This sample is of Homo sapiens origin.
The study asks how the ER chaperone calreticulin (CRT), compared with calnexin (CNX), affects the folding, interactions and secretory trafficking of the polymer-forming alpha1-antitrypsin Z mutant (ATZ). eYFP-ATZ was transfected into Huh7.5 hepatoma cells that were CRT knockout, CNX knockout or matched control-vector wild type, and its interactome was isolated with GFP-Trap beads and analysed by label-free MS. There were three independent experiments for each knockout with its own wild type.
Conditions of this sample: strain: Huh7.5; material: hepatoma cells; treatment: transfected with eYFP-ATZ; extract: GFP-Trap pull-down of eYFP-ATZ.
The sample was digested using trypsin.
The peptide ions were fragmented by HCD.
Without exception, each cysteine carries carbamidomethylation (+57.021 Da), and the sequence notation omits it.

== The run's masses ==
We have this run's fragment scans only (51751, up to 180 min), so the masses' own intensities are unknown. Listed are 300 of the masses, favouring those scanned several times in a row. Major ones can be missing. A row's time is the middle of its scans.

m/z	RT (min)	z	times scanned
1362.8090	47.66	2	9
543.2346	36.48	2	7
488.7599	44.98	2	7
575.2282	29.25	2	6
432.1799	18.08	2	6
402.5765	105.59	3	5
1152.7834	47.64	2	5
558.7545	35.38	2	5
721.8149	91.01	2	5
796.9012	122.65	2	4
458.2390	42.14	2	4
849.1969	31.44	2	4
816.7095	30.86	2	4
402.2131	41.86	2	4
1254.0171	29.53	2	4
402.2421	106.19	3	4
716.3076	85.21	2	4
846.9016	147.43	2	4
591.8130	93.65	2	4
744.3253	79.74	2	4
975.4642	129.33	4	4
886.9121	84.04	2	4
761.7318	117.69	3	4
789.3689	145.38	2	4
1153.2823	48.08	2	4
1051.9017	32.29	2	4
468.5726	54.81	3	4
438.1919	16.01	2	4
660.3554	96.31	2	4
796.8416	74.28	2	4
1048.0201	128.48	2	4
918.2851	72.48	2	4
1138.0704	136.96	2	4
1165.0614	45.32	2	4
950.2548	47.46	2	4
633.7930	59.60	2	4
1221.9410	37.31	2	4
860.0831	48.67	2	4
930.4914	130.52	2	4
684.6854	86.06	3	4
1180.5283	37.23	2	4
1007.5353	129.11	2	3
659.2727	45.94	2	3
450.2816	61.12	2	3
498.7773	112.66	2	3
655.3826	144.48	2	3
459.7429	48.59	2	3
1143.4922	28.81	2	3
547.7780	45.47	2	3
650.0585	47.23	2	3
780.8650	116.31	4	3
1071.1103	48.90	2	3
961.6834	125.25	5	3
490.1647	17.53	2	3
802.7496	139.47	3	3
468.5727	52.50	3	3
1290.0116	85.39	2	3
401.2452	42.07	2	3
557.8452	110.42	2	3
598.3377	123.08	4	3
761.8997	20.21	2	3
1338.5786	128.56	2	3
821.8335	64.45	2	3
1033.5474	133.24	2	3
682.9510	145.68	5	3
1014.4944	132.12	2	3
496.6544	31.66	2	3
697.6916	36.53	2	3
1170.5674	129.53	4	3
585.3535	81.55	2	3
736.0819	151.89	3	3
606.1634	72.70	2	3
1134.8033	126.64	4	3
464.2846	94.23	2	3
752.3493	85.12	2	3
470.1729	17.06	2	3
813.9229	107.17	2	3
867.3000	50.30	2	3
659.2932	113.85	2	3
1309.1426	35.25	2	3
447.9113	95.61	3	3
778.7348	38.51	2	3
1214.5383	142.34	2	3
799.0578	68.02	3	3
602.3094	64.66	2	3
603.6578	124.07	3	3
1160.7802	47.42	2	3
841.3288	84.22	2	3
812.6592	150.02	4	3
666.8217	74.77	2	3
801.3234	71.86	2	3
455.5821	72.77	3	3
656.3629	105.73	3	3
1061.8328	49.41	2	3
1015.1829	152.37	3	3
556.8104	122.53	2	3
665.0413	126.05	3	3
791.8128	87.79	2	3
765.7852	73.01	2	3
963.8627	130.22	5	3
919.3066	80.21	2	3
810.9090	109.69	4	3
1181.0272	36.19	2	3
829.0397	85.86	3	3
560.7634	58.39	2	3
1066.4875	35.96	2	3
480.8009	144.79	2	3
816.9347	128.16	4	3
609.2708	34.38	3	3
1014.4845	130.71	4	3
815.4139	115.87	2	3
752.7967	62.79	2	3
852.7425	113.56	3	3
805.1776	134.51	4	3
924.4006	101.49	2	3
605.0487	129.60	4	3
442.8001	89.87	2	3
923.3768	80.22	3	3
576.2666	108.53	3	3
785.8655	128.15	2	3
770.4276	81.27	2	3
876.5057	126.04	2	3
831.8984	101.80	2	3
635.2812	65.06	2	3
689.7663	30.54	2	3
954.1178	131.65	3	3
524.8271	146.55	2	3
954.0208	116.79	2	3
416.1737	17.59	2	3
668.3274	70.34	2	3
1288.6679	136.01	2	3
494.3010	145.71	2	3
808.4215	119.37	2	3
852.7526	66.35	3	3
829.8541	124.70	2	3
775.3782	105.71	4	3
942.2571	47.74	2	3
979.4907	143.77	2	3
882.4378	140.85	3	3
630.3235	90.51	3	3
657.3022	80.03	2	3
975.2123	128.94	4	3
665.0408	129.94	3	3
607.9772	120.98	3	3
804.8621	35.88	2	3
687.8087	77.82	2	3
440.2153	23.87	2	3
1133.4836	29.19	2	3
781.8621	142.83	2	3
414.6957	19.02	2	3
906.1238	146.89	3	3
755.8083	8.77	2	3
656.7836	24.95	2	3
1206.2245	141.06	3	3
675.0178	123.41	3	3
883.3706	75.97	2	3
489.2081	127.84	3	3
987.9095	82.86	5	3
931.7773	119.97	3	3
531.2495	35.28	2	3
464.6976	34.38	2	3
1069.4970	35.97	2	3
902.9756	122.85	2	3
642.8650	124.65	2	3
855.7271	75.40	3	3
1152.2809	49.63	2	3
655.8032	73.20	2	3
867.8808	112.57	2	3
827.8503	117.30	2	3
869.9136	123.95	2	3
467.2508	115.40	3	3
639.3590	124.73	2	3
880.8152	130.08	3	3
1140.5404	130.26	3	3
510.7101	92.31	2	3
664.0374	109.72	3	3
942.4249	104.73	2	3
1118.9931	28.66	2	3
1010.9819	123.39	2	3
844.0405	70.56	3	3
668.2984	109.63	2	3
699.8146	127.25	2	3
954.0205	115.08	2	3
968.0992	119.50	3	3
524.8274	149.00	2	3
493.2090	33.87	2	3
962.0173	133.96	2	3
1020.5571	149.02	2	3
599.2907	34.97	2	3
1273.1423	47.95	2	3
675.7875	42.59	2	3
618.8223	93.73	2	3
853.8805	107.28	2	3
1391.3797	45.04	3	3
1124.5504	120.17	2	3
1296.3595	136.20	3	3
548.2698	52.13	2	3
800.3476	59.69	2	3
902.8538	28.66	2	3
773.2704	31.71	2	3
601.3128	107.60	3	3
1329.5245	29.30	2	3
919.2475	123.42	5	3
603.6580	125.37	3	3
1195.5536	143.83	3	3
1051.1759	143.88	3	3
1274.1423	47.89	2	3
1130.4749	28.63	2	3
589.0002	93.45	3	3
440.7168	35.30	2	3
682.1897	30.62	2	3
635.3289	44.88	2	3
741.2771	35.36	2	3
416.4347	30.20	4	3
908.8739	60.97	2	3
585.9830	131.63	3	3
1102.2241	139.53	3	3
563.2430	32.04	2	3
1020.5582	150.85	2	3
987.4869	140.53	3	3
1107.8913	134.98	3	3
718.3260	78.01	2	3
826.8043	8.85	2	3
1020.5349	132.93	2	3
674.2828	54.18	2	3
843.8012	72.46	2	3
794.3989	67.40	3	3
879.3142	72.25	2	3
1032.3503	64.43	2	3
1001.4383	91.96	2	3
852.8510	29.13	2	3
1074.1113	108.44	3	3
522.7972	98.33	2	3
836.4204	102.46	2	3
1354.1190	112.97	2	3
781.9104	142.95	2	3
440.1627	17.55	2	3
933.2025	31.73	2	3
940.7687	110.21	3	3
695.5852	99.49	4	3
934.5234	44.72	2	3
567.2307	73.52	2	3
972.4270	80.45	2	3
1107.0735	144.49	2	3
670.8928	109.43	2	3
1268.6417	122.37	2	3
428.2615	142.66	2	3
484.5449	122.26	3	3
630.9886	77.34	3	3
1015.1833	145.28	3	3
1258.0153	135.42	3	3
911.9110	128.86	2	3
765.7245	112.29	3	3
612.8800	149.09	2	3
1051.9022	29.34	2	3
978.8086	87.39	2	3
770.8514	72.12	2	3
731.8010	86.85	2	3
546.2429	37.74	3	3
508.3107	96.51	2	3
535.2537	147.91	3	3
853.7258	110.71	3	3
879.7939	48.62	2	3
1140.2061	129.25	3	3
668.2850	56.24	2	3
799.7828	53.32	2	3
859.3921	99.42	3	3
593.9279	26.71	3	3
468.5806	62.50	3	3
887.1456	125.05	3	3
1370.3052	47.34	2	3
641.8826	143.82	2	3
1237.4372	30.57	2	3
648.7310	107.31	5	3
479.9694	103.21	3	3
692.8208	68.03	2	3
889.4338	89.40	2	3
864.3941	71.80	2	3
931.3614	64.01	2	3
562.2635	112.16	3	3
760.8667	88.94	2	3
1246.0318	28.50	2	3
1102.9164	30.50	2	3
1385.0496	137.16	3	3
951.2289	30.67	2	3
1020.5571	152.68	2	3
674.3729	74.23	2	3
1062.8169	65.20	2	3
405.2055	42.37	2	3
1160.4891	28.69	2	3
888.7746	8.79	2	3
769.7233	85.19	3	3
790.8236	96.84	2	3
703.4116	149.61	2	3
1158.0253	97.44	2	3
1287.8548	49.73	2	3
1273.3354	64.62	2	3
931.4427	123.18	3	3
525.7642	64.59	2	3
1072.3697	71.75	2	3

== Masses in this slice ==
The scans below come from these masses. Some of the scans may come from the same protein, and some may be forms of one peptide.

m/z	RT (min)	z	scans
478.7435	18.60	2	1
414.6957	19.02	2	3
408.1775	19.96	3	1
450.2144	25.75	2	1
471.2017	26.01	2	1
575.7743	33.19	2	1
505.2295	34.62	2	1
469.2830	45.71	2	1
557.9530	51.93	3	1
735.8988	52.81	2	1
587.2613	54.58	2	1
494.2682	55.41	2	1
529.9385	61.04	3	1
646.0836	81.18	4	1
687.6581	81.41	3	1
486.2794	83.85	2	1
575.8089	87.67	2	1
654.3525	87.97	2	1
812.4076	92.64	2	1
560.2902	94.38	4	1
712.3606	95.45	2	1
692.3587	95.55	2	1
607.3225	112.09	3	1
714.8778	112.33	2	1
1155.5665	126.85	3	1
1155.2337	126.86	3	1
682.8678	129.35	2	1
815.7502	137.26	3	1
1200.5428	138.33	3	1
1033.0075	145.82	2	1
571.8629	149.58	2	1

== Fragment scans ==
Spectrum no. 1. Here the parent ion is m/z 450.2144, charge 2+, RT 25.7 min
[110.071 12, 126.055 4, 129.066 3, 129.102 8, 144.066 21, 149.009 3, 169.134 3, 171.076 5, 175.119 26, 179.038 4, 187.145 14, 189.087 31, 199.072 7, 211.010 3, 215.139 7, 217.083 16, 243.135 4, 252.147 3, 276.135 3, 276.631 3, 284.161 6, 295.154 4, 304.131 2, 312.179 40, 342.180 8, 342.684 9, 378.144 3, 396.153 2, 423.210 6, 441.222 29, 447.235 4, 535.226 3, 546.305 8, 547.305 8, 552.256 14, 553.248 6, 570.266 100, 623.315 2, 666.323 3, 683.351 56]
Candidate: DTIEEHR
Conf.: very strong
From: Tryptophan--tRNA ligase, cytoplasmic (WARS1, P23381)
Assigned peaks: 110.071: imm(H) | 175.119: y1 | 187.145: internal TI-CO | 189.087: a2 | 199.072: b2-H2O | 215.139: internal TI | 217.083: b2 | 243.135: internal IE | 276.631: y4-H2O²⁺ | 295.154: y2-NH3 | 312.179: y2 | 342.180: y5²⁺ | 378.144: internal EEH-H2O | 396.153: internal EEH | 423.210: y3-H2O | 441.222: y3 | 552.256: y4-H2O | 570.266: y4 | 666.323: y5-NH3 | 683.351: y5

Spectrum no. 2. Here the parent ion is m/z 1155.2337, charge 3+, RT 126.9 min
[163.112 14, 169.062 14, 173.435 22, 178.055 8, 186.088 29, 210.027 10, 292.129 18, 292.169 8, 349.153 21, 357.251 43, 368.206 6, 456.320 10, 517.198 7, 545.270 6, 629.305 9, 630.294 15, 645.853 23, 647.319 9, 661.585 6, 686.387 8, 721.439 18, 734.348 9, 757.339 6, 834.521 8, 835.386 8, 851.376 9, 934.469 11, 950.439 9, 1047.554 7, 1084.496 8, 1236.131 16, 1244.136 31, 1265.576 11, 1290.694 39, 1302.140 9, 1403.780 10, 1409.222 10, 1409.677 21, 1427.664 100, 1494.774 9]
Candidate: GQYQGLSQDPNSLSNLDQDLPNNMIHQVPIK
Conf.: strong
From: UDP-glucose:glycoprotein glucosyltransferase 1 (UGGT1, Q9NYU2)
Assigned peaks: 169.062: b2-NH3 | 186.088: b2 | 292.129: internal QY | 349.153: b3 | 357.251: y3 | 456.320: y4 | 517.198: b5-NH3 | 629.305: b6-H2O | 630.294: b6-NH3 | 645.853: y11²⁺ | 647.319: b6 | 721.439: y6 | 734.348: b7 | 834.521: y7 | 1244.136: y22²⁺ | 1290.694: y11 | 1403.780: y12 | 1409.222: y25²⁺

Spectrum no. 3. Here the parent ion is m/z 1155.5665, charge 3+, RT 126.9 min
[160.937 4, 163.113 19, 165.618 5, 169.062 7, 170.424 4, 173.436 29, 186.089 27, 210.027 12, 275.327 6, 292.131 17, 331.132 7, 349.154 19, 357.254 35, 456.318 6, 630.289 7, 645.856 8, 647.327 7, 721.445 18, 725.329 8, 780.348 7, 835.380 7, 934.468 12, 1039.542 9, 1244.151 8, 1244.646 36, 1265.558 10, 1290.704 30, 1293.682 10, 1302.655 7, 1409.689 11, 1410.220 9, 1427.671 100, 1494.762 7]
Candidate: GQYQGLSQDPN[Deamidated]SLSNLDQDLPNNMIHQVPIK
Conf.: very weak
Competing matches: GQYQGLSQDPNSLSN[Deamidated]LDQDLPNNMIHQVPIK [very weak]; GQYQGLSQDPNSLSNLDQ[Deamidated]DLPNNMIHQVPIK [very weak]
The doubt is over which residue is modified.
From: UDP-glucose:glycoprotein glucosyltransferase 1 (UGGT1, Q9NYU2), if the peptide is right
Assigned peaks (top candidate): 169.062: b2-NH3 | 186.089: b2 | 292.131: internal QY | 349.154: b3 | 357.254: y3 | 456.318: y4 | 630.289: b6-NH3 | 645.856: y11²⁺ | 647.327: b6 | 721.445: y6 | 1244.646: y22²⁺ | 1290.704: y11 | 1409.689: y25²⁺ | 1494.762: y27²⁺

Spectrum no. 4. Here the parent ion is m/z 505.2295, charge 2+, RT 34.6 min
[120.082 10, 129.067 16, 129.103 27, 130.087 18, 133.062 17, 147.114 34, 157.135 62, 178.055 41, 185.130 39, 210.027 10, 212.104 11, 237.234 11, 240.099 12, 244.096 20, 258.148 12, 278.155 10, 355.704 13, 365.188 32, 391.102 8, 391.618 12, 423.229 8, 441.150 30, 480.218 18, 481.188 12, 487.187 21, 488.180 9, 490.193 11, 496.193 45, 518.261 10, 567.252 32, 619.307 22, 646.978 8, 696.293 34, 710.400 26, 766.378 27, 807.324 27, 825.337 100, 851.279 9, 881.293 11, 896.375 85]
Candidate: LAEESDSMK
Conf.: very strong
From: Arsenite methyltransferase (AS3MT, Q9HBK9)
Assigned peaks: 129.103: y1-H2O | 130.087: y1-NH3 | 147.114: y1 | 157.135: a2 | 185.130: b2 | 278.155: y2 | 365.188: y3 | 480.218: y4 | 567.252: y5 | 696.293: y6 | 807.324: y7-H2O | 825.337: y7 | 896.375: y8

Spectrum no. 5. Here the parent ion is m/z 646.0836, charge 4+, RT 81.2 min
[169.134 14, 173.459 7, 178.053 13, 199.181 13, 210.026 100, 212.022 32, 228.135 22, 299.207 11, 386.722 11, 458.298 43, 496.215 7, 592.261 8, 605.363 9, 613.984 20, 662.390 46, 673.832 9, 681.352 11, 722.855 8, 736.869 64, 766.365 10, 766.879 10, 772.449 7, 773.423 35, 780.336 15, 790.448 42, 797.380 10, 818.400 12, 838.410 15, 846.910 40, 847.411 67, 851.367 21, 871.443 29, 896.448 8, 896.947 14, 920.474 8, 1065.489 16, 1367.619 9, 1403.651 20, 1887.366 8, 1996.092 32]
Candidate: VGAVDADKHHSLGGQYGVQGFPTIK
Conf.: strong
From: Protein disulfide-isomerase A6 (PDIA6, Q15084)
Assigned peaks: 228.135: b3 | 386.722: y7-H2O²⁺ | 458.298: y4 | 605.363: y5 | 662.390: y6 | 736.869: b15²⁺ | 773.423: y7-NH3 | 790.448: y7 | 818.400: b16²⁺ | 846.910: b17²⁺ | 847.411: b17²⁺ iso1 | 896.448: b18²⁺ | 896.947: b18²⁺ iso1

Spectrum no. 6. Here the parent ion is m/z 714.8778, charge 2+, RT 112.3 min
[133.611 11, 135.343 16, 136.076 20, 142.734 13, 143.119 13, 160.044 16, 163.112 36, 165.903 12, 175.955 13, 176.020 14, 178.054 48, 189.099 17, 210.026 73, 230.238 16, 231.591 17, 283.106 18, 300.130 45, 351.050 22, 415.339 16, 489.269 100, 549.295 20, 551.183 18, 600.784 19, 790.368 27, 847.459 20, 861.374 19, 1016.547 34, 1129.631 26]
Candidate: NGQILLWDPSTGK
Conf.: strong
From: Notchless protein homolog 1 (NLE1, Q9NVX2)
Assigned peaks: 283.106: b3-NH3 | 300.130: b3 | 489.269: y5 | 1016.547: y9 | 1129.631: y10

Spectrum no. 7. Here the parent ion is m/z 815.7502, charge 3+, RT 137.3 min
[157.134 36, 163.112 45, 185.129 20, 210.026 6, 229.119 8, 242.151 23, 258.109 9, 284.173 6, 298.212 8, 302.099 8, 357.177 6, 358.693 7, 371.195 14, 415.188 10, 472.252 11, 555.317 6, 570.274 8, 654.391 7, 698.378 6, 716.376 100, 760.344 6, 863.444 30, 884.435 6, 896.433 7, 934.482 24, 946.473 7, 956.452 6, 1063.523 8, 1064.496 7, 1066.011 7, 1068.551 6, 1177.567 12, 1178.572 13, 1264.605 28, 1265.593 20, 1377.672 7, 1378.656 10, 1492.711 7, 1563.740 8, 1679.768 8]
Candidate: AILQEVLDADLSNEAFPFSTHK
Conf.: very strong
From: Sarcosine dehydrogenase, mitochondrial (SARDH, Q9UL12)
Assigned peaks: 157.134: a2 | 185.129: b2 | 229.119: internal EV | 242.151: internal LQ | 258.109: internal QE | 284.173: y2 | 298.212: b3 | 302.099: internal DAD | 357.177: internal QEV | 358.693: y6²⁺ | 371.195: internal LQE | 472.252: y4 | 555.317: b5 | 654.391: b6 | 716.376: y6 | 863.444: y7 | 896.433: y16²⁺ | 934.482: y8 | 1063.523: y9 | 1066.011: y19-NH3²⁺ | 1068.551: b10 | 1177.567: y10 | 1178.572: y10 iso1 | 1264.605: y11 | 1377.672: y12 | 1492.711: y13 | 1563.740: y14

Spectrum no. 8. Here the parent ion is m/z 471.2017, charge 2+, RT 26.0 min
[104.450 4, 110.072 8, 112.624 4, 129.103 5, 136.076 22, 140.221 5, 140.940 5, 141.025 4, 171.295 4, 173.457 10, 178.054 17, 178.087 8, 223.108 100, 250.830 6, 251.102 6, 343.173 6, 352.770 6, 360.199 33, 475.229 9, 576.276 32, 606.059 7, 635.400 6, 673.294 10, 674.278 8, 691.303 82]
Candidate: SYDTDQGR
Conf.: very strong
From: Ketosamine-3-kinase (FN3KRP, Q9HA64)
Assigned peaks: 136.076: imm(Y) | 223.108: a2 | 251.102: b2 | 343.173: y3-NH3 | 360.199: y3 | 475.229: y4 | 576.276: y5 | 673.294: y6-H2O | 674.278: y6-NH3 | 691.303: y6

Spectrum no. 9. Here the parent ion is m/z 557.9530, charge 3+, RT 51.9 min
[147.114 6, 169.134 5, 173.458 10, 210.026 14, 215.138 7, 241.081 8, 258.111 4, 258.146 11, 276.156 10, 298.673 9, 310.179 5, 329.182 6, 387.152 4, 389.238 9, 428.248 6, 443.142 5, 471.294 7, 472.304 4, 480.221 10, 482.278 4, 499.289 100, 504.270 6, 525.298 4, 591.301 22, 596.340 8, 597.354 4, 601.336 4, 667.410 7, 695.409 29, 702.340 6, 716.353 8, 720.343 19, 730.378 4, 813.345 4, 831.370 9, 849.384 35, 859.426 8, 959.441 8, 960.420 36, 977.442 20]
Candidate: KEAVAPVQEESDLEK
Conf.: very strong
From: Cytoplasmic dynein 1 intermediate chain 2 (DYNC1I2, Q13409)
Assigned peaks: 147.114: y1 | 258.111: internal QE | 258.146: b2 | 276.156: y2 | 298.673: b6²⁺ | 329.182: b3 | 387.152: internal QEE | 389.238: y3 | 428.248: b4 | 471.294: a5 | 480.221: y8-H2O²⁺ | 499.289: b5 | 504.270: y4 | 591.301: y5 | 596.340: b6 | 667.410: a7 | 695.409: b7 | 702.340: y6-H2O | 720.343: y6 | 831.370: y7-H2O | 849.384: y7 | 959.441: y8-H2O | 960.420: y8-NH3 | 977.442: y8

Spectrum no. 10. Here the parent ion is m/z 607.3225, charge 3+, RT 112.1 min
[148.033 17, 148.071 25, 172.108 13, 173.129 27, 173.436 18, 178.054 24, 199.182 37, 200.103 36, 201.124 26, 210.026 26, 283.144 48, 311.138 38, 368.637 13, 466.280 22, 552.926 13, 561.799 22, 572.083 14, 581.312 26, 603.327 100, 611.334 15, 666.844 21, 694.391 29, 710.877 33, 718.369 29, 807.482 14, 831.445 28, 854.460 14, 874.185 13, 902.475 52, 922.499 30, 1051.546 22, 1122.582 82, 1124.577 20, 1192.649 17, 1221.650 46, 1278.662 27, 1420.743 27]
Candidate: LSAQAQVAEDILDKYR
Conf.: very strong
From: GTPase-activating protein and VPS9 domain-containing protein 1 (GAPVD1, Q14C86)
Assigned peaks: 172.108: internal AQ-CO | 173.129: a2 | 200.103: internal AQ | 201.124: b2 | 466.280: y3 | 561.799: y9²⁺ | 581.312: y4 | 611.334: y10²⁺ | 666.844: y11-NH3²⁺ | 694.391: y5 | 710.877: y12²⁺ | 807.482: y6 | 922.499: y7 | 1051.546: y8 | 1122.582: y9 | 1221.650: y10 | 1420.743: y12

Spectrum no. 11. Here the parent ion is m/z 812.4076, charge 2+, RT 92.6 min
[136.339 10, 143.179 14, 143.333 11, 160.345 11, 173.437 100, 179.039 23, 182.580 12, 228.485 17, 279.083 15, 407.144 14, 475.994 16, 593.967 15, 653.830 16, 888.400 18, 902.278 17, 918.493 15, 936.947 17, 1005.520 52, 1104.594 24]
Candidate: MM[Oxidation]QLVSSGVENALTK
Conf.: weak
Competing matches: M[Oxidation]MQLVSSGVENALTK [weak]
The doubt is over which residue is modified.
From: Perilipin-2 (PLIN2, Q99541)
Assigned peaks (top candidate): 279.083: b2 | 407.144: b3 | 918.493: y9 | 1005.520: y10 | 1104.594: y11

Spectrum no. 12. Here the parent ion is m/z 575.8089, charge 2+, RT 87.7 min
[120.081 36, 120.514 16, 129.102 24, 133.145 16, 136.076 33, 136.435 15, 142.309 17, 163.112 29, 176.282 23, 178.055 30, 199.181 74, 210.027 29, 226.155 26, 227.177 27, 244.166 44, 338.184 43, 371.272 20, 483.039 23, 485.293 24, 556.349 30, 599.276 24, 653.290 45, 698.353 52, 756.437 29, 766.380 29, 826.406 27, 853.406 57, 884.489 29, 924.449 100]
Candidate: LLASIAEDYR
Conf.: very strong
From: GTPase-activating protein and VPS9 domain-containing protein 1 (GAPVD1, Q14C86)
Assigned peaks: 136.076: imm(Y) | 199.181: a2 | 227.177: b2 | 338.184: y2 | 653.290: y5 | 766.380: y6 | 853.406: y7 | 924.449: y8

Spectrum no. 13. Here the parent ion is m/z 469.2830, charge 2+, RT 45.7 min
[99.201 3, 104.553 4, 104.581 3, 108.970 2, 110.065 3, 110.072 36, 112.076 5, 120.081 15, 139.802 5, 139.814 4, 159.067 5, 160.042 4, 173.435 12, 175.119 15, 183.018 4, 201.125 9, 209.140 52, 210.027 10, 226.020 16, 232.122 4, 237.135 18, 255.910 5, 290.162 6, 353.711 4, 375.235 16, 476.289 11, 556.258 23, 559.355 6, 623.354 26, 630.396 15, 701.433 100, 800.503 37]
Candidate: HVAAASLIR
Conf.: very strong
From: Huntingtin (HTT, P42858)
Assigned peaks: 110.072: imm(H) | 175.119: y1 | 201.125: internal SL | 209.140: a2 | 237.135: b2 | 290.162: b3-H2O | 559.355: y5 | 630.396: y6 | 701.433: y7 | 800.503: y8

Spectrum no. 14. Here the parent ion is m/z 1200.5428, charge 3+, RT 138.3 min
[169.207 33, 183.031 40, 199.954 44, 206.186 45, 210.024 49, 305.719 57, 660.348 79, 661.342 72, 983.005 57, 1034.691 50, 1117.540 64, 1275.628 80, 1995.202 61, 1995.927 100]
Candidate: unknown

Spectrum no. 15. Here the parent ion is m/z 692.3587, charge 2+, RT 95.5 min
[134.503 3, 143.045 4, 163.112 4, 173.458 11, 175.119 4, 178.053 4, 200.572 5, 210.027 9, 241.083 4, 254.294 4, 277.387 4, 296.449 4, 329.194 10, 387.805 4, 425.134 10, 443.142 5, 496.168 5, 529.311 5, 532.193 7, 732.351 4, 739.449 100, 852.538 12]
Candidate: EEDSAIPITVPGR
Conf.: strong
From: AT-rich interactive domain-containing protein 3A (ARID3A, Q99856)
Assigned peaks: 175.119: y1 | 241.083: b2-H2O | 329.194: y3 | 443.142: b4-H2O | 529.311: y5 | 532.193: b5 | 739.449: y7 | 852.538: y8

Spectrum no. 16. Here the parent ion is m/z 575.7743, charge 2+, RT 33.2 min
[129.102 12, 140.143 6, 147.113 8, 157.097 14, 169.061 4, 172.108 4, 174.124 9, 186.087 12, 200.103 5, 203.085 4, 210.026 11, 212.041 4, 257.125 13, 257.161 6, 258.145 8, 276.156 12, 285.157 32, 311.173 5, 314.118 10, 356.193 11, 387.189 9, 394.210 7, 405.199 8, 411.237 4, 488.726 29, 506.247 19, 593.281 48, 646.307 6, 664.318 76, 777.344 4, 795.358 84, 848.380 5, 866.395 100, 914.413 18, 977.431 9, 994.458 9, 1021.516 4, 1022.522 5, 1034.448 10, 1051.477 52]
Candidate: VGQAMASTEEK
Conf.: very strong
From: Dolichyl-diphosphooligosaccharide--protein glycosyltransferase subunit STT3A (STT3A, P46977)
Assigned peaks: 129.102: a2 | 147.113: y1 | 157.097: b2 | 172.108: internal QA-CO | 186.087: internal GQ | 200.103: internal QA | 203.085: internal AM | 257.125: internal GQA | 257.161: a3 | 258.145: y2-H2O | 276.156: y2 | 285.157: b3 | 356.193: b4 | 387.189: y3-H2O | 405.199: y3 | 488.726: y9-H2O²⁺ | 506.247: y4 | 593.281: y5 | 646.307: y6-H2O | 664.318: y6 | 777.344: y7-H2O | 795.358: y7 | 848.380: y8-H2O | 866.395: y8 | 977.431: y9-NH3 | 994.458: y9 | 1034.448: y10-NH3 | 1051.477: y10

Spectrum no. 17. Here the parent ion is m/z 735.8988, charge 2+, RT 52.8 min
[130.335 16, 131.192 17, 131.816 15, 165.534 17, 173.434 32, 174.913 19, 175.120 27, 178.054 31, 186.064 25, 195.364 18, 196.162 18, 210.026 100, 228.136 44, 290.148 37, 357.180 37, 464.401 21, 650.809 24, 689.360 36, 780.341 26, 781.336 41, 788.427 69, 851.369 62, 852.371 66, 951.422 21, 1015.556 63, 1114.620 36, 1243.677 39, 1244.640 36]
Candidate: VQEVQVVGVKDDR
Conf.: very strong
From: Medium-chain acyl-CoA ligase ACSF2, mitochondrial (ACSF2, Q96CM8)
Assigned peaks: 175.120: y1 | 228.136: b2 | 290.148: y2 | 357.180: b3 | 689.360: y6 | 788.427: y7 | 1015.556: y9 | 1114.620: y10 | 1243.677: y11

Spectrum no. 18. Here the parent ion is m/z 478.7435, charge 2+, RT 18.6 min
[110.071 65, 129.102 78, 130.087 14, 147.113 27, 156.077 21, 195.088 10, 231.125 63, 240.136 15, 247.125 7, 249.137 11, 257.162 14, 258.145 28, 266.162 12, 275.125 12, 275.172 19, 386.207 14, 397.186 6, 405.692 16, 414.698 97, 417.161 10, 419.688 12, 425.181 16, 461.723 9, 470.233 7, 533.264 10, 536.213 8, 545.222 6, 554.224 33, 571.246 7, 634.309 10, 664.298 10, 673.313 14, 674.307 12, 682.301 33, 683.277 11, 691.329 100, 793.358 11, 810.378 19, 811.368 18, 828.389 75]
Candidate: KHGTEEQK
Conf.: very strong
From: Short/branched chain specific acyl-CoA dehydrogenase, mitochondrial (ACADSB, P45954)
Assigned peaks: 110.071: imm(H) | 129.102: y1-H2O | 130.087: y1-NH3 | 147.113: y1 | 195.088: internal HG | 249.137: b2-NH3 | 257.162: y2-H2O | 258.145: y2-NH3 | 266.162: b2 | 275.172: y2 | 386.207: y3-H2O | 405.692: b7²⁺ | 414.698: y7²⁺ | 417.161: internal GTEE | 425.181: internal HGTE | 470.233: precursor-NH3²⁺ | 533.264: y4 | 634.309: y5 | 673.313: y6-H2O | 674.307: y6-NH3 | 691.329: y6 | 793.358: b7-NH3 | 810.378: b7 | 811.368: y7-NH3 | 828.389: y7

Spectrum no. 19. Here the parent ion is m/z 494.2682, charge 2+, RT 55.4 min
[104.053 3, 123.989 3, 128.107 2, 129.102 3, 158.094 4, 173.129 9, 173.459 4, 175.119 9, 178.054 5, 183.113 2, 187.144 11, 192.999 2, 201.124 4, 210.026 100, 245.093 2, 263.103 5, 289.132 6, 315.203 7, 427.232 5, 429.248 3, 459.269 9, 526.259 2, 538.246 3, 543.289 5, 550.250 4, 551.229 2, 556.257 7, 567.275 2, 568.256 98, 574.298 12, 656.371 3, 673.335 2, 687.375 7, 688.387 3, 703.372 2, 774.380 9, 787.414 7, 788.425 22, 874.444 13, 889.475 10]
Candidate: ISMINNPAK
Conf.: very strong
From: UDP-glucose:glycoprotein glucosyltransferase 1 (UGGT1, Q9NYU2)
Assigned peaks: 104.053: imm(M) | 129.102: y1-H2O | 173.129: a2 | 183.113: b2-H2O | 201.124: b2 | 315.203: y3 | 429.248: y4 | 526.259: y5-NH3 | 543.289: y5 | 656.371: y6 | 673.335: b6 | 787.414: y7 | 874.444: y8

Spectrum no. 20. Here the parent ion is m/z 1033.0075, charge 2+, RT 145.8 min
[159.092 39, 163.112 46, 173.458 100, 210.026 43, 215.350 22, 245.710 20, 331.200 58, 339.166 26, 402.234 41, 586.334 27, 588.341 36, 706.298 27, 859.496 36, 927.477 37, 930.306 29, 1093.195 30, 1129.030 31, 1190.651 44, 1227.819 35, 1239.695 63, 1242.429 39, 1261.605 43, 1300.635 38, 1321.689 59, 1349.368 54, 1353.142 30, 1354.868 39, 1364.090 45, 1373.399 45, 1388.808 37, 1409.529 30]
Candidate: DSWNAGIMTVMSALSVAPSK
Conf.: strong
From: MICOS complex subunit MIC13 (MICOS13, Q5XKP0)
Assigned peaks: 159.092: imm(W) | 331.200: y3 | 402.234: y4 | 588.341: y6 | 859.496: y9 | 1190.651: y12 | 1321.689: y13

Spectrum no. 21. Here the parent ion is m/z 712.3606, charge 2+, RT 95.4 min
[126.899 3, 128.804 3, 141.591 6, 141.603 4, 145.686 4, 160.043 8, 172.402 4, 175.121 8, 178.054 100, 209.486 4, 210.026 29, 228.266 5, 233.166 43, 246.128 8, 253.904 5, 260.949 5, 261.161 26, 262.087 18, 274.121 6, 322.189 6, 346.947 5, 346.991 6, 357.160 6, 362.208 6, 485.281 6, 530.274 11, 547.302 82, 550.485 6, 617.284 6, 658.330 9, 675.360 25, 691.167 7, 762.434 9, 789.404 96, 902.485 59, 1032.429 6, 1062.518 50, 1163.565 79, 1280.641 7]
Candidate: FLTCINQPQFR
Conf.: very strong
From: Elongation factor 1-gamma (EEF1G, P26641)
Assigned peaks: 175.121: y1 | 233.166: a2 | 246.128: internal CI-CO | 261.161: b2 | 262.087: internal TC | 274.121: internal CI | 322.189: y2 | 362.208: b3 | 530.274: y4-NH3 | 547.302: y4 | 658.330: y5-NH3 | 675.360: y5 | 789.404: y6 | 902.485: y7 | 1062.518: y8 | 1163.565: y9

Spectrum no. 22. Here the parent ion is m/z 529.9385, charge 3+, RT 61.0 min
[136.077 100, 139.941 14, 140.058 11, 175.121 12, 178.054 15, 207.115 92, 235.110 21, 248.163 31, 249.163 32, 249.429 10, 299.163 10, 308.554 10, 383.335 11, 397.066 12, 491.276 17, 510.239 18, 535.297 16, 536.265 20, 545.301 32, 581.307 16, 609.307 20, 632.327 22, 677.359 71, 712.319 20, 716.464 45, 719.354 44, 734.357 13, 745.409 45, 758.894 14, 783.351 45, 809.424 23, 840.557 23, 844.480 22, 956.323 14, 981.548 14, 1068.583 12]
Candidate: AYGVESHVLSPAETK
Conf.: very strong
From: Sarcosine dehydrogenase, mitochondrial (SARDH, Q9UL12)
Assigned peaks: 136.077: imm(Y) | 207.115: a2 | 235.110: b2 | 248.163: y2 | 491.276: y9²⁺ | 545.301: y5 | 632.327: y6 | 677.359: y13²⁺ | 745.409: y7 | 758.894: y14²⁺ | 844.480: y8 | 981.548: y9 | 1068.583: y10

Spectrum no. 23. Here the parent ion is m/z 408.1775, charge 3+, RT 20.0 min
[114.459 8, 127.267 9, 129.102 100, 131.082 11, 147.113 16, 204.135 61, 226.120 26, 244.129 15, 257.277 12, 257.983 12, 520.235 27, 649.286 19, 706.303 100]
Candidate: TGDDKGESNDGK
Conf.: strong
From: Tyrosine-protein phosphatase non-receptor type 11 (PTPN11, Q06124)
Assigned peaks: 129.102: y1-H2O | 131.082: a2 | 147.113: y1 | 204.135: y2 | 244.129: internal DK | 520.235: y5 | 649.286: y6 | 706.303: y7

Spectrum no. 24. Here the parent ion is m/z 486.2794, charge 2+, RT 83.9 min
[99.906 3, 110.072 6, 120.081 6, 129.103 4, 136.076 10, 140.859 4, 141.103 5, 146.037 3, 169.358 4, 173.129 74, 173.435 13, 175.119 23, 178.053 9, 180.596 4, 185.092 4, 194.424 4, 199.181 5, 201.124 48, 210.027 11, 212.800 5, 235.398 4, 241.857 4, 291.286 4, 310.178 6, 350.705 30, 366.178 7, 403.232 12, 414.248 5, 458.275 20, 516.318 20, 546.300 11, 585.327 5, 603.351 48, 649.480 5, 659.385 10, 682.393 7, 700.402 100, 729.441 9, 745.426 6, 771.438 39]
Candidate: SLAPSLLDR
Conf.: very strong
From: Protein kish-A (TMEM167A, Q8TBQ9)
Assigned peaks: 173.129: a2 | 175.119: y1 | 185.092: internal PS | 201.124: b2 | 350.705: y6²⁺ | 403.232: y3 | 516.318: y4 | 603.351: y5 | 682.393: y6-H2O | 700.402: y6 | 771.438: y7

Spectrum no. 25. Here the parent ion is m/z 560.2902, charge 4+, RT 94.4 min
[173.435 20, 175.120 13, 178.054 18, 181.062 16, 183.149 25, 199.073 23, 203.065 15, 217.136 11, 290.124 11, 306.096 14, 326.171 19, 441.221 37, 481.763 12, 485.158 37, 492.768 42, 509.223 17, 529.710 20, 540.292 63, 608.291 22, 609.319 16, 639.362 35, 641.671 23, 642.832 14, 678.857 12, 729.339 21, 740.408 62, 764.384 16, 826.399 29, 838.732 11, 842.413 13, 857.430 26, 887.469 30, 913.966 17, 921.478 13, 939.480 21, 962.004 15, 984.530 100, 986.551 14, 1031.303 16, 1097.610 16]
Candidate: ESVPLDDQEKLPFTVVHER
Conf.: very strong
From: GPI-anchor transamidase component PIGS (PIGS, Q96S52)
Assigned peaks: 175.120: y1 | 199.073: b2-H2O | 326.171: internal PLD | 441.221: y3 | 492.768: y8²⁺ | 540.292: y4 | 609.319: y15³⁺ | 639.362: y5 | 641.671: y16³⁺ | 740.408: y6 | 887.469: y7 | 962.004: y16²⁺ | 984.530: y8 | 1097.610: y9

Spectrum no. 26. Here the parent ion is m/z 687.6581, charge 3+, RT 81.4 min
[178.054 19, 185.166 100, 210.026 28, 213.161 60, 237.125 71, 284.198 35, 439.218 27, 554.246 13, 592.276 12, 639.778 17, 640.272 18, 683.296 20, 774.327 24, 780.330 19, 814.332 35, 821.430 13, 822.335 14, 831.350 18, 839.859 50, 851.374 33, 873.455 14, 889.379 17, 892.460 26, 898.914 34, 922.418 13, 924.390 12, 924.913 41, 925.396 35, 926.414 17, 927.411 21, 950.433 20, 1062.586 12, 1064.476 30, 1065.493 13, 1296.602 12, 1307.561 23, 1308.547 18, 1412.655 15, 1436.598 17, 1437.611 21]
Candidate: VLAVNQENEHLMEDYEK
Conf.: very strong
From: Alpha-actinin-4 (ACTN4, O43707)
Assigned peaks: 185.166: a2 | 213.161: b2 | 284.198: b3 | 439.218: y3 | 554.246: y4 | 683.296: y5 | 774.327: y12-NH3²⁺ | 814.332: y6 | 831.350: y13-NH3²⁺ | 839.859: y13²⁺ | 924.913: y15²⁺ | 927.411: y7 | 1064.476: y8 | 1307.561: y10 | 1436.598: y11 | 1437.611: y11 iso1

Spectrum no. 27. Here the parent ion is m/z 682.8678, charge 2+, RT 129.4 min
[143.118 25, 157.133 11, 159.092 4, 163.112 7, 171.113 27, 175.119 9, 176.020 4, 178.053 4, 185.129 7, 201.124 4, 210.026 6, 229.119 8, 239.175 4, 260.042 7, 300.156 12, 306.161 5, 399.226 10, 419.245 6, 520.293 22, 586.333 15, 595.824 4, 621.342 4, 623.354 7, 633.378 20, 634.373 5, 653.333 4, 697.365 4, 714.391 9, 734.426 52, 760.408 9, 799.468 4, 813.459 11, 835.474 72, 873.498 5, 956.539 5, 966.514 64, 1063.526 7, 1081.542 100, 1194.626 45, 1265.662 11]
Candidate: VALDMTTLTIMR
Conf.: very strong
From: 26S proteasome regulatory subunit 10B (PSMC6, P62333)
Assigned peaks: 143.118: a2 | 157.133: internal AL-CO | 171.113: b2 | 175.119: y1 | 185.129: internal AL | 201.124: internal LD-CO | 229.119: internal LD | 300.156: internal ALD | 306.161: y2 | 399.226: b4 | 419.245: y3 | 520.293: y4 | 633.378: y5 | 734.426: y6 | 835.474: y7 | 966.514: y8 | 1063.526: y9-H2O | 1081.542: y9 | 1194.626: y10 | 1265.662: y11

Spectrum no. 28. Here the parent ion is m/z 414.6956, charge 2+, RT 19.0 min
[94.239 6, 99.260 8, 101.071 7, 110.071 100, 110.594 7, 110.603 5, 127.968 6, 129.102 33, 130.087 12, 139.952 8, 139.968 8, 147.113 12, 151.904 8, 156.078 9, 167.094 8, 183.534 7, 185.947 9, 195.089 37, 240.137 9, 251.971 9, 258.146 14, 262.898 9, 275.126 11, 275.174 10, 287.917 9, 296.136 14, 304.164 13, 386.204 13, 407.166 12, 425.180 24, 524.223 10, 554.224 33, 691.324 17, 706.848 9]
Against scan 18, the neutral mass is about 128.10 Da lighter. Recurring here: that scan's y1, y2 and y6.
Candidate: HGTEEQK
Conf.: very strong
From: Short/branched chain specific acyl-CoA dehydrogenase, mitochondrial (ACADSB, P45954)
Assigned peaks: 101.071: imm(Q) | 110.071: imm(H) | 129.102: y1-H2O | 130.087: y1-NH3 | 147.113: y1 | 167.094: a2 | 195.089: b2 | 258.146: y2-NH3 | 275.174: y2 | 296.136: b3 | 386.204: y3-H2O | 407.166: b4-H2O | 425.180: b4 | 554.224: b5 | 691.324: y6

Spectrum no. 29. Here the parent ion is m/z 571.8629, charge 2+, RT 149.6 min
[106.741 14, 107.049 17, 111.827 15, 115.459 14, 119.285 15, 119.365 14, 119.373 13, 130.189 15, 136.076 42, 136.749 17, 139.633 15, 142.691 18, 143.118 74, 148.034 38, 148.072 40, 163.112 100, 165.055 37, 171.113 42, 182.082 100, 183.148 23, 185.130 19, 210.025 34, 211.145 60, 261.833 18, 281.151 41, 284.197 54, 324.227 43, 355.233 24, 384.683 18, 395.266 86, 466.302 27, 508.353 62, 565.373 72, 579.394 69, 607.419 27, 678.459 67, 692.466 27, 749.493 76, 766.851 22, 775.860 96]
Candidate: AVLAPLIALVY
Conf.: very strong
From: Thioredoxin-related transmembrane protein 2 (TMX2, Q9Y320)
Assigned peaks: 136.076: imm(Y) | 143.118: a2 | 171.113: b2 | 182.082: y1 | 281.151: y2 | 284.197: b3 | 324.227: internal PLI | 355.233: b4 | 395.266: internal LAPL | 508.353: internal PLIAL | 565.373: b6 | 607.419: internal PLIALV | 678.459: b7 | 749.493: b8

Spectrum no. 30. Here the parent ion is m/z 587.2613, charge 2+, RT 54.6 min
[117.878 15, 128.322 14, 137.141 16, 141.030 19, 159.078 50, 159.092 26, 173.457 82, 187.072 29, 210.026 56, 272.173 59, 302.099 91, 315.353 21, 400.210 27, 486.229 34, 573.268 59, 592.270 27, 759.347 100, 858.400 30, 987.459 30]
Candidate: DADLWSSHDK
Conf.: very strong
From: Serine hydroxymethyltransferase, cytosolic (SHMT1, P34896)
Assigned peaks: 159.078: a2 | 159.092: imm(W) | 187.072: b2 | 302.099: b3 | 486.229: y4 | 573.268: y5 | 759.347: y6 | 987.459: y8

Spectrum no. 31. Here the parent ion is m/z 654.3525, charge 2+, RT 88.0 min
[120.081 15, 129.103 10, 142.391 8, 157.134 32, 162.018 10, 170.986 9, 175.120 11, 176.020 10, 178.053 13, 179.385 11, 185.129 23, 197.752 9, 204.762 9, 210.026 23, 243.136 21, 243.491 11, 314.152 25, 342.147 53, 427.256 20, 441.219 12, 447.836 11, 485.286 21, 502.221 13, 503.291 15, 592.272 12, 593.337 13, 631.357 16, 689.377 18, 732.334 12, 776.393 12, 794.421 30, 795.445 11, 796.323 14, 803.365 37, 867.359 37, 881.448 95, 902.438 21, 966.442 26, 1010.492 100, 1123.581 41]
Candidate: ALIESYQNLTR
Conf.: very strong
From: Abl interactor 1 (ABI1, Q8IZP0)
Assigned peaks: 157.134: a2 | 175.120: y1 | 185.129: b2 | 243.136: internal IE | 427.256: b4 | 441.219: y7²⁺ | 485.286: y4-H2O | 503.291: y4 | 631.357: y5 | 776.393: y6-H2O | 794.421: y6 | 881.448: y7 | 902.438: b8-NH3 | 1010.492: y8 | 1123.581: y9

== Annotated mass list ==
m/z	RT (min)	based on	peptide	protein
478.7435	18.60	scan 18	KHGTEEQK	ACADSB
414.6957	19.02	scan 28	HGTEEQK	ACADSB
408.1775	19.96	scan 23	TGDDKGESNDGK	PTPN11
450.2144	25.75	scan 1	DTIEEHR	WARS1
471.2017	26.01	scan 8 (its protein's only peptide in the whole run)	SYDTDQGR	FN3KRP (rests on one peptide)
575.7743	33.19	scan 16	VGQAMASTEEK	STT3A
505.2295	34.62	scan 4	LAEESDSMK	AS3MT
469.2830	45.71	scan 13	HVAAASLIR	HTT
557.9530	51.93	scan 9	KEAVAPVQEESDLEK	DYNC1I2
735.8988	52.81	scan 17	VQEVQVVGVKDDR	ACSF2
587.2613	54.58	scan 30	DADLWSSHDK	SHMT1
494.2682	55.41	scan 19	ISMINNPAK	UGGT1
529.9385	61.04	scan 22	AYGVESHVLSPAETK	SARDH
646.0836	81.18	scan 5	VGAVDADKHHSLGGQYGVQGFPTIK	PDIA6
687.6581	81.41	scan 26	VLAVNQENEHLMEDYEK	ACTN4
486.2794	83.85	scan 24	SLAPSLLDR	TMEM167A
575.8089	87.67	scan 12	LLASIAEDYR	GAPVD1
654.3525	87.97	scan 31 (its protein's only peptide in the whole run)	ALIESYQNLTR	ABI1 (rests on one peptide)
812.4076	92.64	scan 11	MM[Oxidation]QLVSSGVENALTK (site uncertain)	PLIN2
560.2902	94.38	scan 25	ESVPLDDQEKLPFTVVHER	PIGS
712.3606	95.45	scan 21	FLTCINQPQFR	EEF1G
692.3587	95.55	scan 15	EEDSAIPITVPGR	ARID3A
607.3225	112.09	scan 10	LSAQAQVAEDILDKYR	GAPVD1
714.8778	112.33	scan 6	NGQILLWDPSTGK	NLE1
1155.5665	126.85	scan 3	GQYQGLSQDPN[Deamidated]SLSNLDQDLPNNMIHQVPIK (only a guess)	UGGT1, if the peptide is right
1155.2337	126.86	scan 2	GQYQGLSQDPNSLSNLDQDLPNNMIHQVPIK	UGGT1
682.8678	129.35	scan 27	VALDMTTLTIMR	PSMC6
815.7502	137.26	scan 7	AILQEVLDADLSNEAFPFSTHK	SARDH
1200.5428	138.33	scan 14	unknown	-
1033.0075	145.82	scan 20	DSWNAGIMTVMSALSVAPSK	MICOS13
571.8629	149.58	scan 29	AVLAPLIALVY	TMX2

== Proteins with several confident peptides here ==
- Scans 2 and 19: 2 peptides of UDP-glucose:glycoprotein glucosyltransferase 1 (UGGT1, Q9NYU2). These scans cover residues 793-801 and 1436-1466 of its 1555 residues. Scan 3 may belong here too.
- Scans 7 and 22: 2 peptides of Sarcosine dehydrogenase, mitochondrial (SARDH, Q9UL12). These scans cover residues 174-188 and 692-713 of its 918 residues.
- Scans 10 and 12: 2 peptides of GTPase-activating protein and VPS9 domain-containing protein 1 (GAPVD1, Q14C86). These scans cover residues 1022-1037 and 1199-1208 of its 1478 residues.
- Scans 18 and 28: 2 peptides of Short/branched chain specific acyl-CoA dehydrogenase, mitochondrial (ACADSB, P45954). These scans cover residues 152-159 of its 432 residues.